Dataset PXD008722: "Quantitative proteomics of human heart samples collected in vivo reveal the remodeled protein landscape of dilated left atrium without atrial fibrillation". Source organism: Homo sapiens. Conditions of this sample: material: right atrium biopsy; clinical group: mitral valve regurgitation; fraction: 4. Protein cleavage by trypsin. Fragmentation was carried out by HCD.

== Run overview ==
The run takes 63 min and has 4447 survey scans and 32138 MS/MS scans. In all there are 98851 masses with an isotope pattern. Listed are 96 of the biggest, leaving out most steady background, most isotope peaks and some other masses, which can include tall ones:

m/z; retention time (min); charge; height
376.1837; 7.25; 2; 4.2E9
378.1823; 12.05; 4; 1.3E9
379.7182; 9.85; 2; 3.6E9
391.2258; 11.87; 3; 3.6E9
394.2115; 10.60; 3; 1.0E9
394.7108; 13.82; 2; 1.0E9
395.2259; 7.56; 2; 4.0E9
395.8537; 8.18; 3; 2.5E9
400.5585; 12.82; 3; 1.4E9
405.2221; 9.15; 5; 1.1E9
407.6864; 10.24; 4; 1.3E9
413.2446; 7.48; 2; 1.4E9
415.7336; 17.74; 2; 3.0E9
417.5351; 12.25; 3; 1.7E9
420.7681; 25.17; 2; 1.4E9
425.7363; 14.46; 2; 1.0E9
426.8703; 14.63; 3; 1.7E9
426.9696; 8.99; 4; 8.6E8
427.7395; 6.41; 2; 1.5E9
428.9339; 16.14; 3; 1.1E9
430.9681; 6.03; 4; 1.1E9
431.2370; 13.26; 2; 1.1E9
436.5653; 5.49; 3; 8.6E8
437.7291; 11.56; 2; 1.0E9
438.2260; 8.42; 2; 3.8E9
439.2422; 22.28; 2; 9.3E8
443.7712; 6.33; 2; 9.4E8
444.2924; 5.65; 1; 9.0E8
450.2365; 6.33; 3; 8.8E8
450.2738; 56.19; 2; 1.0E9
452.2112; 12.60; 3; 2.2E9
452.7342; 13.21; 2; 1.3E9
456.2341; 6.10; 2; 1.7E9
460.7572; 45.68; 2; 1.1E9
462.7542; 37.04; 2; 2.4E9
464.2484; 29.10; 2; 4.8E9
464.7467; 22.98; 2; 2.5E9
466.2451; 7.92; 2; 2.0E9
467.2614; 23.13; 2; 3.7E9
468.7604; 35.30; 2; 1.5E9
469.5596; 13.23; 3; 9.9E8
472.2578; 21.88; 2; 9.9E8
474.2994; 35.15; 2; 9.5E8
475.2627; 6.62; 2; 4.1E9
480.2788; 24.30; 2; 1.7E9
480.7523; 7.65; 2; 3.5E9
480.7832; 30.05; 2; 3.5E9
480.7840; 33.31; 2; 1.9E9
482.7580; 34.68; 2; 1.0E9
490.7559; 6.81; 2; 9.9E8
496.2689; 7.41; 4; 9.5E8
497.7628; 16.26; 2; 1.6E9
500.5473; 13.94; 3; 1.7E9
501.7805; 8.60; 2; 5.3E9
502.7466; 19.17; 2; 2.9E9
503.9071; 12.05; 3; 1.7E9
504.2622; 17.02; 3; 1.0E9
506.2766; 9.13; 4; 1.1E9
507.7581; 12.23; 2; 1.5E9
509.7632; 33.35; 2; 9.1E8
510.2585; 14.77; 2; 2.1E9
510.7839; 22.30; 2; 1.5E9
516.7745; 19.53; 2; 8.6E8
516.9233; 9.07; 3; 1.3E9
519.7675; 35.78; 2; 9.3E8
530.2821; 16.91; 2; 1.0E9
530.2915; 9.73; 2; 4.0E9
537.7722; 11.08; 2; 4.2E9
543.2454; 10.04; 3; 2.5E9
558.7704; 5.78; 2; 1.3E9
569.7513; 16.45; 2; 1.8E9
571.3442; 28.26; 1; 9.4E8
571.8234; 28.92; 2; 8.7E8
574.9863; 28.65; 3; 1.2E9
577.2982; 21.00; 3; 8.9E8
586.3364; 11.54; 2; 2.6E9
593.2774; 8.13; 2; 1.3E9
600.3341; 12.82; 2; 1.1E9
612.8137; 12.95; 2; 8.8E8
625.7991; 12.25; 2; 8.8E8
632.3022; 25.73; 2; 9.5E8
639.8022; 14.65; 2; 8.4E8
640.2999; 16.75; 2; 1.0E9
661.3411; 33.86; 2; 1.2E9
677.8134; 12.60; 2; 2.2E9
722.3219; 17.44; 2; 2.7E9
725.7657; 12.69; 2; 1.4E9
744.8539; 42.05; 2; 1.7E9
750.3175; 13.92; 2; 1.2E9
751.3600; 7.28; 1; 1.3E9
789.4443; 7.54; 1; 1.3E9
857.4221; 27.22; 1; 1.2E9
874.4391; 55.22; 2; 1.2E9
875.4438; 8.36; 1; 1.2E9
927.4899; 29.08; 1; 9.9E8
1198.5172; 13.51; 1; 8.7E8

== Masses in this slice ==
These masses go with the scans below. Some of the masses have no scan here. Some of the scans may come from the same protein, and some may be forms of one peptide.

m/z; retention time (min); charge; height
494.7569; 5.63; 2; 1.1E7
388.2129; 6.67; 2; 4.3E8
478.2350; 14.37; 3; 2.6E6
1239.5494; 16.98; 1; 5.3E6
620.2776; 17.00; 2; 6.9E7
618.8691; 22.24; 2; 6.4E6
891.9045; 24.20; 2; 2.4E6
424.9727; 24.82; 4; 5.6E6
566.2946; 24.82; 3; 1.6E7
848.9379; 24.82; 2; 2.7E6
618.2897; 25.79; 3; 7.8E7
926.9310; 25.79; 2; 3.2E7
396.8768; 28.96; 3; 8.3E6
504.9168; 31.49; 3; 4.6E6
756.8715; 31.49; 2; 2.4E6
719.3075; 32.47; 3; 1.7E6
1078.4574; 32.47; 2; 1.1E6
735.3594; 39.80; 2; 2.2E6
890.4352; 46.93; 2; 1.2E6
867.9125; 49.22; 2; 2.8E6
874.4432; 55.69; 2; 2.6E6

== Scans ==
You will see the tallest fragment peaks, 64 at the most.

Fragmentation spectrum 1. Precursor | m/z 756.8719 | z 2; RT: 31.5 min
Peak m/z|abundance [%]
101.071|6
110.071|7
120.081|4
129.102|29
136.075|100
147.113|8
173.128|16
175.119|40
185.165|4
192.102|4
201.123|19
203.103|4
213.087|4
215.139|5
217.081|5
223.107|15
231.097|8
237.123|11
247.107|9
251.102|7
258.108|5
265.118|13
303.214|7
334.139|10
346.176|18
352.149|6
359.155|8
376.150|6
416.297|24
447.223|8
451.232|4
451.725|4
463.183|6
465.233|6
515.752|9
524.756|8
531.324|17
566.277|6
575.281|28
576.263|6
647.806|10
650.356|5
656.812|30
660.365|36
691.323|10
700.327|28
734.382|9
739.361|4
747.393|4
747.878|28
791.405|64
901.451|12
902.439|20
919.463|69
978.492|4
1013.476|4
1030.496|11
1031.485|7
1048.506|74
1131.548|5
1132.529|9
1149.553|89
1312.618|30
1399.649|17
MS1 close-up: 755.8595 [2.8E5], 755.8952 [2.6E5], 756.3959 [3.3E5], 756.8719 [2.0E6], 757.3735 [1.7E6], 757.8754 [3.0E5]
Annotation: {"immonium Q": 101.071, "immonium Y": 136.075, "a2+": 173.128, "y1+": 175.119, "b2+": 201.123, "internal TQ(deam)-CO": 203.103, "internal TQ(deam)-H2O": 213.087, "internal SY-CO": 223.107, "internal TQ(deam)": 231.097, "internal YT-CO": 237.123, "internal YT-H2O": 247.107, "internal SY": 251.102, "internal Q(deam)Q": 258.108, "internal YT": 265.118, "y2+": 303.214, "internal SYT-H2O": 334.139, "b3-H2O+": 346.176, "internal SYT": 352.149, "internal TQ(deam)Q": 359.155, "y3+": 416.297, "b4-H2O+": 447.223, "y7-H2O++": 451.232, "y7-NH3++": 451.725, "b4+": 465.233, "y8-H2O++": 515.752, "y8++": 524.756, "y4+": 531.324, "y9-H2O++": 566.277, "y9++": 575.281, "b5-H2O+": 576.263, "y10-H2O++": 647.806, "y10++": 656.812, "y5+": 660.365, "y11-H2O++": 691.323, "y11++": 700.327, "y6+": 791.405, "y7-H2O+": 901.451, "y7-NH3+": 902.439, "y7+": 919.463, "y8-H2O+": 1030.496, "y8-NH3+": 1031.485, "y8+": 1048.506, "y9-H2O+": 1131.548, "y9-NH3+": 1132.529, "y9+": 1149.553, "y10+": 1312.618, "y11+": 1399.649}
What it could be:
* LSYTQ(deam)QMEDLKR	99%

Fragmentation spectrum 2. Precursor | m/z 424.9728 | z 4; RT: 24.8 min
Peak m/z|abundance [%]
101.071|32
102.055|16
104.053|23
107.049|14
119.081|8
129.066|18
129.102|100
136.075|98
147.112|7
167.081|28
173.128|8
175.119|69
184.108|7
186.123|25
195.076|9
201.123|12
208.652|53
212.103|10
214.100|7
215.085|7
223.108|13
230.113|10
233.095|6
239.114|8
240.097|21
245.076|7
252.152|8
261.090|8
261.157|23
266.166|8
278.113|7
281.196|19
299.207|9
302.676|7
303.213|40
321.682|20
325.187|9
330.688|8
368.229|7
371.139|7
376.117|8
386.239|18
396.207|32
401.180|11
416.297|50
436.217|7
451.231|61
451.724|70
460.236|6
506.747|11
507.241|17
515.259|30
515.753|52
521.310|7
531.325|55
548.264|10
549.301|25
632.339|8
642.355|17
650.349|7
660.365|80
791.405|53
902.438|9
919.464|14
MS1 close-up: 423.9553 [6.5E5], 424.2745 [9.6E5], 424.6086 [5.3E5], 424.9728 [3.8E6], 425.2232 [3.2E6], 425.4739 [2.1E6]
Against scan 1, this peptide measures about 184.13 Da heavier. The peaks in common include that scan's y1+, y2+, y3+, y4+, y5+, y6+ and y7+.
Annotation: {"immonium Q": 101.071, "immonium E": 102.055, "immonium M": 104.053, "immonium Y": 136.075, "internal LS-CO": 173.128, "y1+": 175.119, "b2+": 186.123, "internal LS": 201.123, "y3++": 208.652, "internal TQ-H2O": 212.103, "internal TQ": 230.113, "internal ME-CO": 233.095, "internal ED": 245.076, "internal ME": 261.090, "y4++": 266.166, "b3-H2O+": 281.196, "b3+": 299.207, "y2+": 303.213, "y5-H2O++": 321.682, "y5++": 330.688, "b4-H2O+": 368.229, "internal MED": 376.117, "b4+": 386.239, "y6++": 396.207, "y3+": 416.297, "y7-H2O++": 451.231, "y7-NH3++": 451.724, "y7++": 460.236, "y8-H2O++": 515.259, "y8-NH3++": 515.753, "a5+": 521.310, "y4+": 531.325, "b5+": 549.301, "b6-H2O+": 632.339, "y5-H2O+": 642.355, "b6+": 650.349, "y5+": 660.365, "y6+": 791.405, "y7-NH3+": 902.438, "y7+": 919.464}
What it could be:
* GKLSYTQQMEDLKR	99%

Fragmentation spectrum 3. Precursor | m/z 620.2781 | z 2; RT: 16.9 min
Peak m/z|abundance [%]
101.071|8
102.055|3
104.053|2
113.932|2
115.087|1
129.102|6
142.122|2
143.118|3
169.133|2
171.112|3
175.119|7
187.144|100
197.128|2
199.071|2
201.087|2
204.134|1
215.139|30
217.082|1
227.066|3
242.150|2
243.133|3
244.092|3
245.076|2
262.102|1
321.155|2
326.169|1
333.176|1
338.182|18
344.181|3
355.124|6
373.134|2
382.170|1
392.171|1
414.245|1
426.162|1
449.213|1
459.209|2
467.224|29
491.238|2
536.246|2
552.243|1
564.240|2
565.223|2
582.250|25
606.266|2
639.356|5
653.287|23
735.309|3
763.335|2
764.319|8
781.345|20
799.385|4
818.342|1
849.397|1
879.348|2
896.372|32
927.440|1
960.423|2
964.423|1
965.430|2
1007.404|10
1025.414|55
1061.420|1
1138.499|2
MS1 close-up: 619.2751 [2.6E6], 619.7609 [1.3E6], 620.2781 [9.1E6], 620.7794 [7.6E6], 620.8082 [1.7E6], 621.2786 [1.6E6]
Annotation: {"immonium Q": 101.071, "immonium E": 102.055, "y1+": 175.119, "a2+": 187.144, "b2-H2O+": 197.128, "b2+": 215.139, "internal ED-CO": 217.082, "internal ED-H2O": 227.066, "internal LE": 243.133, "internal DQ": 244.092, "internal ED": 245.076, "y2-NH3+": 321.155, "b3-H2O+": 326.169, "y2+": 338.182, "b3+": 344.181, "internal EDQ-H2O": 355.124, "internal EDQ": 373.134, "y6-H2O++": 382.170, "y3-H2O+": 449.213, "b4+": 459.209, "y3+": 467.224, "y4-H2O+": 564.240, "y4-NH3+": 565.223, "y4+": 582.250, "y5+": 653.287, "y6-H2O+": 763.335, "y6-NH3+": 764.319, "y6+": 781.345, "y7-NH3+": 879.348, "y7+": 896.372, "y8-H2O+": 1007.404, "y8+": 1025.414, "y9+": 1138.499}
What it could be:
* TLEDQAN(deam)EYR	99%

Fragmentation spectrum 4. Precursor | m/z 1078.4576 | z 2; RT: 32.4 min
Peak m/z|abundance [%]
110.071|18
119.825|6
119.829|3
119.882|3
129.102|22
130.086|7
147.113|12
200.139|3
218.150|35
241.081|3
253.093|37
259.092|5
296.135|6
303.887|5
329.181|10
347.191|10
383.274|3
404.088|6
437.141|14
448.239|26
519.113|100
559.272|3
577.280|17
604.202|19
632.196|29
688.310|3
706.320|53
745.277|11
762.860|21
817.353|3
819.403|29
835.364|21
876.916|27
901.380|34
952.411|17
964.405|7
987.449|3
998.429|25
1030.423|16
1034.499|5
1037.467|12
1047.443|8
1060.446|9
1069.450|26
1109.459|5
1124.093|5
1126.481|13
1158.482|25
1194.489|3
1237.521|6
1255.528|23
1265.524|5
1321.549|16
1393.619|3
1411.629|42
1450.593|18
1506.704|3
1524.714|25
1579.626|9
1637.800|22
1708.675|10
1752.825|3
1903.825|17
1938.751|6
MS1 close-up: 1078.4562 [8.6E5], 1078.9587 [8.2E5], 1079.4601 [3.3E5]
Annotation: {"immonium H": 110.071, "y1-H2O+": 129.102, "y1-NH3+": 130.086, "y1+": 147.113, "y2-H2O+": 200.139, "y2+": 218.150, "internal EE-H2O": 241.081, "b2+": 253.093, "internal EE": 259.092, "y3-H2O+": 329.181, "y3+": 347.191, "internal LLR": 383.274, "b3+": 404.088, "y4+": 448.239, "b4+": 519.113, "y5-H2O+": 559.272, "y5+": 577.280, "a5+": 604.202, "b5+": 632.196, "y6-H2O+": 688.310, "y6+": 706.320, "b6+": 745.277, "y12++": 762.860, "y7-H2O+": 817.353, "y13++": 819.403, "y7+": 835.364, "y14++": 876.916, "b7+": 901.380, "y15++": 952.411, "y8+": 998.429, "b8+": 1030.423, "p-H2O++": 1069.450, "y9-NH3+": 1109.459, "y9+": 1126.481, "b9+": 1158.482, "y10-H2O+": 1237.521, "y10+": 1255.528, "b10+": 1321.549, "y11-H2O+": 1393.619, "y11+": 1411.629, "b11+": 1450.593, "y12-H2O+": 1506.704, "y12+": 1524.714, "b12+": 1579.626, "y13+": 1637.800, "b13+": 1708.675, "y14+": 1752.825, "y15+": 1903.825, "b15+": 1938.751}
What it could be:
* HDC(triox)DLLREQYEEETEAK	90%

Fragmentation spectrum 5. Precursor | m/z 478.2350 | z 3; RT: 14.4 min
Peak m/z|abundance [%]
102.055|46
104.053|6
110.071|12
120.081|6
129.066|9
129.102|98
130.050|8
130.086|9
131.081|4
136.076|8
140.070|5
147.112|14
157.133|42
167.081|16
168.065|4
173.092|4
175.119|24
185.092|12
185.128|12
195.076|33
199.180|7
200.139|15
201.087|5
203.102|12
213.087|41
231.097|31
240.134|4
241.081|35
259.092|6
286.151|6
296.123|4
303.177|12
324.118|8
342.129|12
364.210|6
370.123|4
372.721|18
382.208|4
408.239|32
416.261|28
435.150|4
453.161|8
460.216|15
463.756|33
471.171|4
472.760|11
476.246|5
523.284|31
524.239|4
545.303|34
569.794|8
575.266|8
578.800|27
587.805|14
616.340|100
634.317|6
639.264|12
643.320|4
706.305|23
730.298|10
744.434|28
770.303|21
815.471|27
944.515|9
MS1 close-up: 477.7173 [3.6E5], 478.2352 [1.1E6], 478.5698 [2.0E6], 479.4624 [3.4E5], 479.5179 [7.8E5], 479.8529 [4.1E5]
Annotation: {"a1+": 102.055, "internal EA-CO": 173.092, "y1+": 175.119, "internal AK": 200.139, "internal EA": 201.087, "a2+": 231.097, "b2-H2O+": 241.081, "b2+": 259.092, "y2-NH3+": 286.151, "y2+": 303.177, "y6-NH3++": 364.210, "b3-H2O+": 370.123, "y6++": 372.721, "y7++": 408.239, "y3+": 416.261, "y8-H2O++": 463.756, "b4-H2O+": 471.171, "y8++": 472.760, "y9++": 523.284, "y4+": 545.303, "y10-H2O++": 578.800, "y10++": 587.805, "y5+": 616.340, "y11-H2O++": 643.320, "y6+": 744.434, "y7+": 815.471, "y8+": 944.515}
What it could be:
* EEETEAKAELQR	99%

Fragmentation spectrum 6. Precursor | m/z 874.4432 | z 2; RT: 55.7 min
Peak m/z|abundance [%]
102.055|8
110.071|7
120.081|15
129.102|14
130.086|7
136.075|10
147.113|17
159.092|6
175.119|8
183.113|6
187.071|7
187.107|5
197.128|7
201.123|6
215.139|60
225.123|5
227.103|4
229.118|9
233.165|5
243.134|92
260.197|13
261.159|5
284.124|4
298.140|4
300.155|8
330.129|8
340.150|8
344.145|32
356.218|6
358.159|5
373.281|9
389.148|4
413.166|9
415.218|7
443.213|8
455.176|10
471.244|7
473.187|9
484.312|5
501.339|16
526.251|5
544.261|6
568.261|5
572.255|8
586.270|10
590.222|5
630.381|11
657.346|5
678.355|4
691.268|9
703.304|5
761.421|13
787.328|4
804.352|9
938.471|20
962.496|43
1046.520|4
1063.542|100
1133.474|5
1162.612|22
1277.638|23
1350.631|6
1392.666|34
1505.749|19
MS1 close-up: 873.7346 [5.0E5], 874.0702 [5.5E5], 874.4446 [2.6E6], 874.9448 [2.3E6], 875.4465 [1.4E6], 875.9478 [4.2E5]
Annotation: {"immonium E": 102.055, "y1-H2O+": 129.102, "y1-NH3+": 130.086, "y1+": 147.113, "internal VT-H2O": 183.113, "internal VT": 201.123, "a2+": 215.139, "b2-H2O+": 225.123, "internal LD": 229.118, "b2+": 243.134, "y2+": 260.197, "internal DDV": 330.129, "internal ELD-H2O": 340.150, "internal LDD": 344.145, "b3+": 356.218, "internal ELD": 358.159, "y3+": 373.281, "internal MEQ": 389.148, "internal LDDV": 443.213, "b4+": 471.244, "internal ELDD": 473.187, "y4-NH3+": 484.312, "y4+": 501.339, "b5-H2O+": 568.261, "b5+": 586.270, "y5+": 630.381, "y6+": 761.421, "y8+": 962.496, "y9-NH3+": 1046.520, "y9+": 1063.542, "y10+": 1162.612, "y11+": 1277.638, "y12+": 1392.666, "y13+": 1505.749}
What it could be:
* LELDDVTSNMEQIIK	99%

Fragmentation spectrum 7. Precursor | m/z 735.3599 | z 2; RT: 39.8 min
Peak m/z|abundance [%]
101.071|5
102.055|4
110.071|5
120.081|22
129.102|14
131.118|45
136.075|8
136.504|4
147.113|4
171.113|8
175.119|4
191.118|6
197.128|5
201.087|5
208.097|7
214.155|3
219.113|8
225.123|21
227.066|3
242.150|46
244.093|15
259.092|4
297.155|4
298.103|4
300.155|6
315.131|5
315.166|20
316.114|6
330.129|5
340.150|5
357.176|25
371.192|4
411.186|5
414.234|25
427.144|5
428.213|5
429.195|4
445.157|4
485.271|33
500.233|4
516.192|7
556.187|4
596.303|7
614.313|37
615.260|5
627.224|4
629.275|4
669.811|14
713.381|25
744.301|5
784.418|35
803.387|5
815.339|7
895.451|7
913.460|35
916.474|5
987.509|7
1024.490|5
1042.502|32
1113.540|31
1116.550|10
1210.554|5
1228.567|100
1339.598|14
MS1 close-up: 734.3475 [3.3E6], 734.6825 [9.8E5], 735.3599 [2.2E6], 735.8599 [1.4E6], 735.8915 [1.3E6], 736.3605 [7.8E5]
Annotation: {"immonium Q": 101.071, "immonium E": 102.055, "y1-H2O+": 129.102, "y1+": 147.113, "internal AV": 171.113, "internal AE": 201.087, "a2+": 214.155, "b2-NH3+": 225.123, "b2+": 242.150, "internal QD": 244.093, "internal EE": 259.092, "y3-H2O+": 297.155, "internal DAE-H2O": 298.103, "internal EAV": 300.155, "internal QDA": 315.131, "y3+": 315.166, "internal DAE": 316.114, "internal AEE": 330.129, "b3-NH3+": 340.150, "b3+": 357.176, "internal AVEA": 371.192, "b4-NH3+": 411.186, "y4+": 414.234, "b4+": 428.213, "internal EEAV": 429.195, "internal DAEE": 445.157, "y5+": 485.271, "y6-H2O+": 596.303, "y6+": 614.313, "y13-H2O++": 669.811, "y7+": 713.381, "y8+": 784.418, "y9-H2O+": 895.451, "y9+": 913.460, "y10-H2O+": 1024.490, "y10+": 1042.502, "y11+": 1113.540, "y12-H2O+": 1210.554, "y12+": 1228.567, "y13-NH3+": 1339.598}
What it could be:
* LQDAEEAVEAVN(-nh3)AK	75%

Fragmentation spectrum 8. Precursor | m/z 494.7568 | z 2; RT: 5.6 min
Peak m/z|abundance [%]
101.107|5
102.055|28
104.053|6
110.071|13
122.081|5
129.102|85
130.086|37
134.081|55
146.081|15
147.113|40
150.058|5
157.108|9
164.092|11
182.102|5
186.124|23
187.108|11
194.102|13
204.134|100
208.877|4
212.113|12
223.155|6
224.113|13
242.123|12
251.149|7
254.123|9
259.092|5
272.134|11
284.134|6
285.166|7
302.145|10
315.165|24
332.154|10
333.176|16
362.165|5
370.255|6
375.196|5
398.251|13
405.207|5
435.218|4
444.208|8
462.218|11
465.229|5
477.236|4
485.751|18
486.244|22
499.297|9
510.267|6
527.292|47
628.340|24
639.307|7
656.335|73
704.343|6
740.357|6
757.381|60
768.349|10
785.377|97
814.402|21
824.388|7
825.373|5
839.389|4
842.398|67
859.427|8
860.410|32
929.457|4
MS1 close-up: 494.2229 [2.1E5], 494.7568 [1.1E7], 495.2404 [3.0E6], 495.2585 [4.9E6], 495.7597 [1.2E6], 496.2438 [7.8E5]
Annotation: {"immonium K": 101.107, "immonium E": 102.055, "y1-H2O+": 129.102, "y1-NH3+": 130.086, "y1+": 147.113, "y2-H2O+": 186.124, "y2-NH3+": 187.108, "y2+": 204.134, "internal EE": 259.092, "b2+": 285.166, "y3-H2O+": 315.165, "y3+": 333.176, "a3+": 370.255, "b3+": 398.251, "y4-H2O+": 444.208, "y4+": 462.218, "p-H2O++": 485.751, "p-NH3++": 486.244, "a4+": 499.297, "b4-NH3+": 510.267, "b4+": 527.292, "a5+": 628.340, "b5-NH3+": 639.307, "b5+": 656.335, "y6+": 704.343, "a6+": 757.381, "b6-NH3+": 768.349, "b6+": 785.377, "a7+": 814.402, "b7-H2O+": 824.388, "b7-NH3+": 825.373, "b7+": 842.398}
What it could be:
* RQLEEEGK	99%

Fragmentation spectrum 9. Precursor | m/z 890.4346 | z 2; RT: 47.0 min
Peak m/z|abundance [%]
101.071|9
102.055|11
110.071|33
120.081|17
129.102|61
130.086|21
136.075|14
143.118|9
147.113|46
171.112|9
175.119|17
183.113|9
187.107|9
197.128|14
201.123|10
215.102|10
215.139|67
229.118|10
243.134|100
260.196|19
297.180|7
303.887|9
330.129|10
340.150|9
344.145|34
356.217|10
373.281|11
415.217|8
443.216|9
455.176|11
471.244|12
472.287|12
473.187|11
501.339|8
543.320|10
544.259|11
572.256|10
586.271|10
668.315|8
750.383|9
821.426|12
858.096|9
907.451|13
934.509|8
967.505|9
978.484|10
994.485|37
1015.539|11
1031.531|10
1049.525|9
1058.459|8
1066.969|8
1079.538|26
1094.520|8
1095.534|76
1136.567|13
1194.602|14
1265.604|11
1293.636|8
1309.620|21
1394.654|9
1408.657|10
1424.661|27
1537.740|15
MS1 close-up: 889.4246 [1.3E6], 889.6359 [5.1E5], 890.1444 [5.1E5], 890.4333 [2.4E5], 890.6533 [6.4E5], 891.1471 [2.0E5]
Against scan 6, this peptide measures about 31.98 Da heavier. The peaks in common include scan 6's b2+, b3+, b4+, b5+, y1+, y2+, y3+ and y4+. Shifted by that mass: scan 6's y8+ to 994.485, y9+ to 1095.534, y10+ to 1194.602, y11+ to 1309.620, y12+ to 1424.661.
Annotation: {"immonium Q": 101.071, "immonium E": 102.055, "y1-H2O+": 129.102, "y1-NH3+": 130.086, "y1+": 147.113, "internal VT-H2O": 183.113, "internal DV-CO": 187.107, "internal VT": 201.123, "internal DV": 215.102, "a2+": 215.139, "internal LD": 229.118, "b2+": 243.134, "y2+": 260.196, "internal DDV": 330.129, "internal LDD": 344.145, "b3+": 356.217, "y3+": 373.281, "internal LDDV": 443.216, "b4+": 471.244, "internal ELDD": 473.187, "y4+": 501.339, "b5+": 586.271, "y7+": 907.451, "y8+": 994.485, "y9+": 1095.534, "y10+": 1194.602, "y11+": 1309.620, "y12+": 1424.661, "y13+": 1537.740}
What it could be:
* LELDDVTSNM(diox)EQIIK	90%

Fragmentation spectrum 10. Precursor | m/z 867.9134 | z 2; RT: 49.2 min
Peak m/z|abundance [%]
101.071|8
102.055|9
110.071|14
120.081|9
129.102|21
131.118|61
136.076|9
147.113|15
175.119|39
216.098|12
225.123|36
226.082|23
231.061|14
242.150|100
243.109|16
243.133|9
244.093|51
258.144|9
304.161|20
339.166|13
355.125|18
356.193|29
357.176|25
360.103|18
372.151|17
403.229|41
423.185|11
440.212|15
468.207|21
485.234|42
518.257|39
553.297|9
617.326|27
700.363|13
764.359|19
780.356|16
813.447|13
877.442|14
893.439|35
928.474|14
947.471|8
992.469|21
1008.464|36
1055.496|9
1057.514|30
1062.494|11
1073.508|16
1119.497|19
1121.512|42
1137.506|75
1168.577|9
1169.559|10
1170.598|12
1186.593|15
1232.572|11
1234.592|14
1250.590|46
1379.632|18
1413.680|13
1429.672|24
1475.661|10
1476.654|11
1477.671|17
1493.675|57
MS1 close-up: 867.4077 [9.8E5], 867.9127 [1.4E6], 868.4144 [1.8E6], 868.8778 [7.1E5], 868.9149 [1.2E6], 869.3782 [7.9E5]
Annotation: {"immonium Q": 101.071, "immonium E": 102.055, "y1+": 175.119, "internal NE-CO": 216.098, "b2-NH3+": 225.123, "internal NE-H2O": 226.082, "b2+": 242.150, "internal QN": 243.109, "internal EI": 243.133, "internal NE": 244.093, "y2+": 304.161, "b3-NH3+": 339.166, "b3+": 356.193, "internal NEI": 357.176, "internal QNE": 372.151, "y3+": 403.229, "b4-NH3+": 468.207, "b4+": 485.234, "y4+": 518.257, "y5+": 617.326, "y6+": 780.356, "y7+": 893.439, "y8+": 1008.464, "y9-H2O+": 1119.497, "y9+": 1137.506, "y10-H2O+": 1232.572, "y10+": 1250.590, "y11+": 1379.632, "y12-H2O+": 1475.661, "y12-NH3+": 1476.654, "y12+": 1493.675}
What it could be:
* LQNEIEDLM(diox)VDVER	90%

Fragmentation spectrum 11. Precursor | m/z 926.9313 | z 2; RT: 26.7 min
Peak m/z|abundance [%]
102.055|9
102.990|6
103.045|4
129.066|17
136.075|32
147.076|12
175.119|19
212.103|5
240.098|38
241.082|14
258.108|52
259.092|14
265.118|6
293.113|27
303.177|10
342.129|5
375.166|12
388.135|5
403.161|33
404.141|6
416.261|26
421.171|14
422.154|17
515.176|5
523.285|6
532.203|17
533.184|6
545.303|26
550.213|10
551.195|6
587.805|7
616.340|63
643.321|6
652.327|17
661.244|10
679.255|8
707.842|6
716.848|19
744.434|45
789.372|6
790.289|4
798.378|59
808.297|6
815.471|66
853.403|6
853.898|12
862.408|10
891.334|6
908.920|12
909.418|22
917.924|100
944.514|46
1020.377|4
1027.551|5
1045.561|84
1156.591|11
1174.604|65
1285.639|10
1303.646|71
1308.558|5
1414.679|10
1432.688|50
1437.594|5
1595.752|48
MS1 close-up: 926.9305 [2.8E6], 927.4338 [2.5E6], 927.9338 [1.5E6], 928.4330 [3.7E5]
Relative to scan 5, the neutral mass is about 420.16 Da heavier. Shared peaks include that scan's y3+, y4+, y5+, y6+, y7+, y8+, y9++ and y10++. Moved by the same mass: that scan's b2+ to 679.255 (b5+ here).
Annotation: {"a1+": 102.055, "immonium Y": 136.075, "y1+": 175.119, "b2-H2O+": 240.098, "b2-NH3+": 241.082, "b2+": 258.108, "internal EE": 259.092, "internal YE-CO": 265.118, "internal YE": 293.113, "y2+": 303.177, "internal EEE": 388.135, "b3-H2O+": 403.161, "b3-NH3+": 404.141, "y3+": 416.261, "b3+": 421.171, "internal YEE": 422.154, "y9++": 523.285, "b4-H2O+": 532.203, "b4-NH3+": 533.184, "y4+": 545.303, "b4+": 550.213, "internal YEEE": 551.195, "y10++": 587.805, "y5+": 616.340, "y11-H2O++": 643.321, "y11++": 652.327, "b5-H2O+": 661.244, "b5+": 679.255, "y12-H2O++": 707.842, "y12++": 716.848, "y6+": 744.434, "y13-H2O++": 789.372, "b6-H2O+": 790.289, "y13++": 798.378, "b6+": 808.297, "y7+": 815.471, "y14-H2O++": 853.403, "y14-NH3++": 853.898, "y14++": 862.408, "b7-H2O+": 891.334, "p-H2O++": 917.924, "y8+": 944.514, "b8-H2O+": 1020.377, "y9-H2O+": 1027.551, "y9+": 1045.561, "y10-H2O+": 1156.591, "y10+": 1174.604, "y11-H2O+": 1285.639, "y11+": 1303.646, "b11+": 1308.558, "y12-H2O+": 1414.679, "y12+": 1432.688, "b12+": 1437.594, "y13+": 1595.752}
What it could be:
* EQYEEETEAKAELQR	99%

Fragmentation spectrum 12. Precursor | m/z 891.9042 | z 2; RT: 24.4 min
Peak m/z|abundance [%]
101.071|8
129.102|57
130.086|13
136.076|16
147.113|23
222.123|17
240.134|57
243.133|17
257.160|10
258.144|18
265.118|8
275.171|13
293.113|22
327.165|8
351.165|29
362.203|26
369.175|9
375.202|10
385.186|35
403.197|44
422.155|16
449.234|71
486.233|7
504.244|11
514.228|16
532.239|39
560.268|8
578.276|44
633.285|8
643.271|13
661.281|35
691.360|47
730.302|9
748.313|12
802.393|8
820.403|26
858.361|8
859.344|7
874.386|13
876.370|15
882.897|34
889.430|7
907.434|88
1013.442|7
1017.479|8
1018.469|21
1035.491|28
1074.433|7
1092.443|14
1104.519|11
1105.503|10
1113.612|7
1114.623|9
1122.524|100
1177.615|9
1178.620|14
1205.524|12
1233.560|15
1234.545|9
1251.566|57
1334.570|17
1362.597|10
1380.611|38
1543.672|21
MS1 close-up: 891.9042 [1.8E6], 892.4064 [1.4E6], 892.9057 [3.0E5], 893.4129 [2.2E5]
Annotation: {"immonium Q": 101.071, "y1-H2O+": 129.102, "y1-NH3+": 130.086, "immonium Y": 136.076, "y1+": 147.113, "b2-H2O+": 222.123, "b2+": 240.134, "internal EL": 243.133, "y2-H2O+": 257.160, "y2-NH3+": 258.144, "internal YE-CO": 265.118, "y2+": 275.171, "internal YE": 293.113, "y3+": 362.203, "a3+": 375.202, "b3-H2O+": 385.186, "b3+": 403.197, "internal YEE": 422.155, "y4+": 449.234, "a4+": 504.244, "b4-H2O+": 514.228, "b4+": 532.239, "y5-H2O+": 560.268, "y5+": 578.276, "a5+": 633.285, "b5-H2O+": 643.271, "b5+": 661.281, "y6+": 691.360, "b6-H2O+": 730.302, "b6+": 748.313, "y7-H2O+": 802.393, "y7+": 820.403, "b7-H2O+": 858.361, "b7-NH3+": 859.344, "b7+": 876.370, "p-H2O++": 882.897, "y8-H2O+": 889.430, "y8+": 907.434, "y9-H2O+": 1017.479, "y9-NH3+": 1018.469, "y9+": 1035.491, "b9-H2O+": 1074.433, "b9+": 1092.443, "y10-H2O+": 1104.519, "y10-NH3+": 1105.503, "y10+": 1122.524, "b10+": 1205.524, "y11-H2O+": 1233.560, "y11-NH3+": 1234.545, "y11+": 1251.566, "b11+": 1334.570, "y12-H2O+": 1362.597, "y12+": 1380.611, "y13+": 1543.672}
What it could be:
* (pyro)-QKYEESQSELESSQK	99%

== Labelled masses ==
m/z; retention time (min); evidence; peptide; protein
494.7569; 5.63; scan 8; RQLEEEGK; MYH6
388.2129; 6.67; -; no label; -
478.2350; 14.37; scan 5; EEETEAKAELQR; MYH6 (or a close relative)
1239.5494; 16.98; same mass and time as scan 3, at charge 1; TLEDQAN(deam)EYR; MYH6
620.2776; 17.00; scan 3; TLEDQAN(deam)EYR; MYH6
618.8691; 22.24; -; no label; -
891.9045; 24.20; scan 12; (pyro)-QKYEESQSELESSQK; MYH6 (or a close relative)
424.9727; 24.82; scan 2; GKLSYTQQMEDLKR; MYH6
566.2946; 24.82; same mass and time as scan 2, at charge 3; GKLSYTQQMEDLKR; MYH6
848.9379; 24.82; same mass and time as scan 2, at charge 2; GKLSYTQQMEDLKR; MYH6
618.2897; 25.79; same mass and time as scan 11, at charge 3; EQYEEETEAKAELQR; MYH6 (or a close relative)
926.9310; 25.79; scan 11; EQYEEETEAKAELQR; MYH6 (or a close relative)
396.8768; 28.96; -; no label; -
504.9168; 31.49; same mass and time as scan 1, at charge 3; LSYTQ(deam)QMEDLKR; MYH6
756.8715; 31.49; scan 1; LSYTQ(deam)QMEDLKR; MYH6
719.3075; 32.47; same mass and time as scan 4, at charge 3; HDC(triox)DLLREQYEEETEAK; MYH6 (or a close relative)
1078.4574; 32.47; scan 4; HDC(triox)DLLREQYEEETEAK; MYH6 (or a close relative)
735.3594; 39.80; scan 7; LQDAEEAVEAVN(-nh3)AK (uncertain); MYH6, if the peptide is right
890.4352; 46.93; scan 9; LELDDVTSNM(diox)EQIIK; MYH6 (or a close relative)
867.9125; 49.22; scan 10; LQNEIEDLM(diox)VDVER; MYH6 (or a close relative)
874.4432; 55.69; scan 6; LELDDVTSNMEQIIK; MYH6 (or a close relative)

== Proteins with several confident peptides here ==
- Scans 1, 2, 3, 4, 5, 6, 8, 9, 10, 11 and 12: 10 peptides of Myosin-6 (MYH6, P13533). These scans cover residues 1228-1242, 1253-1262, 1306-1326, 1340-1361, 1423-1436 and 1460-1474 of its 1939 residues. 6 of the peptides could also come from a close relative. Scan 7 may belong here too.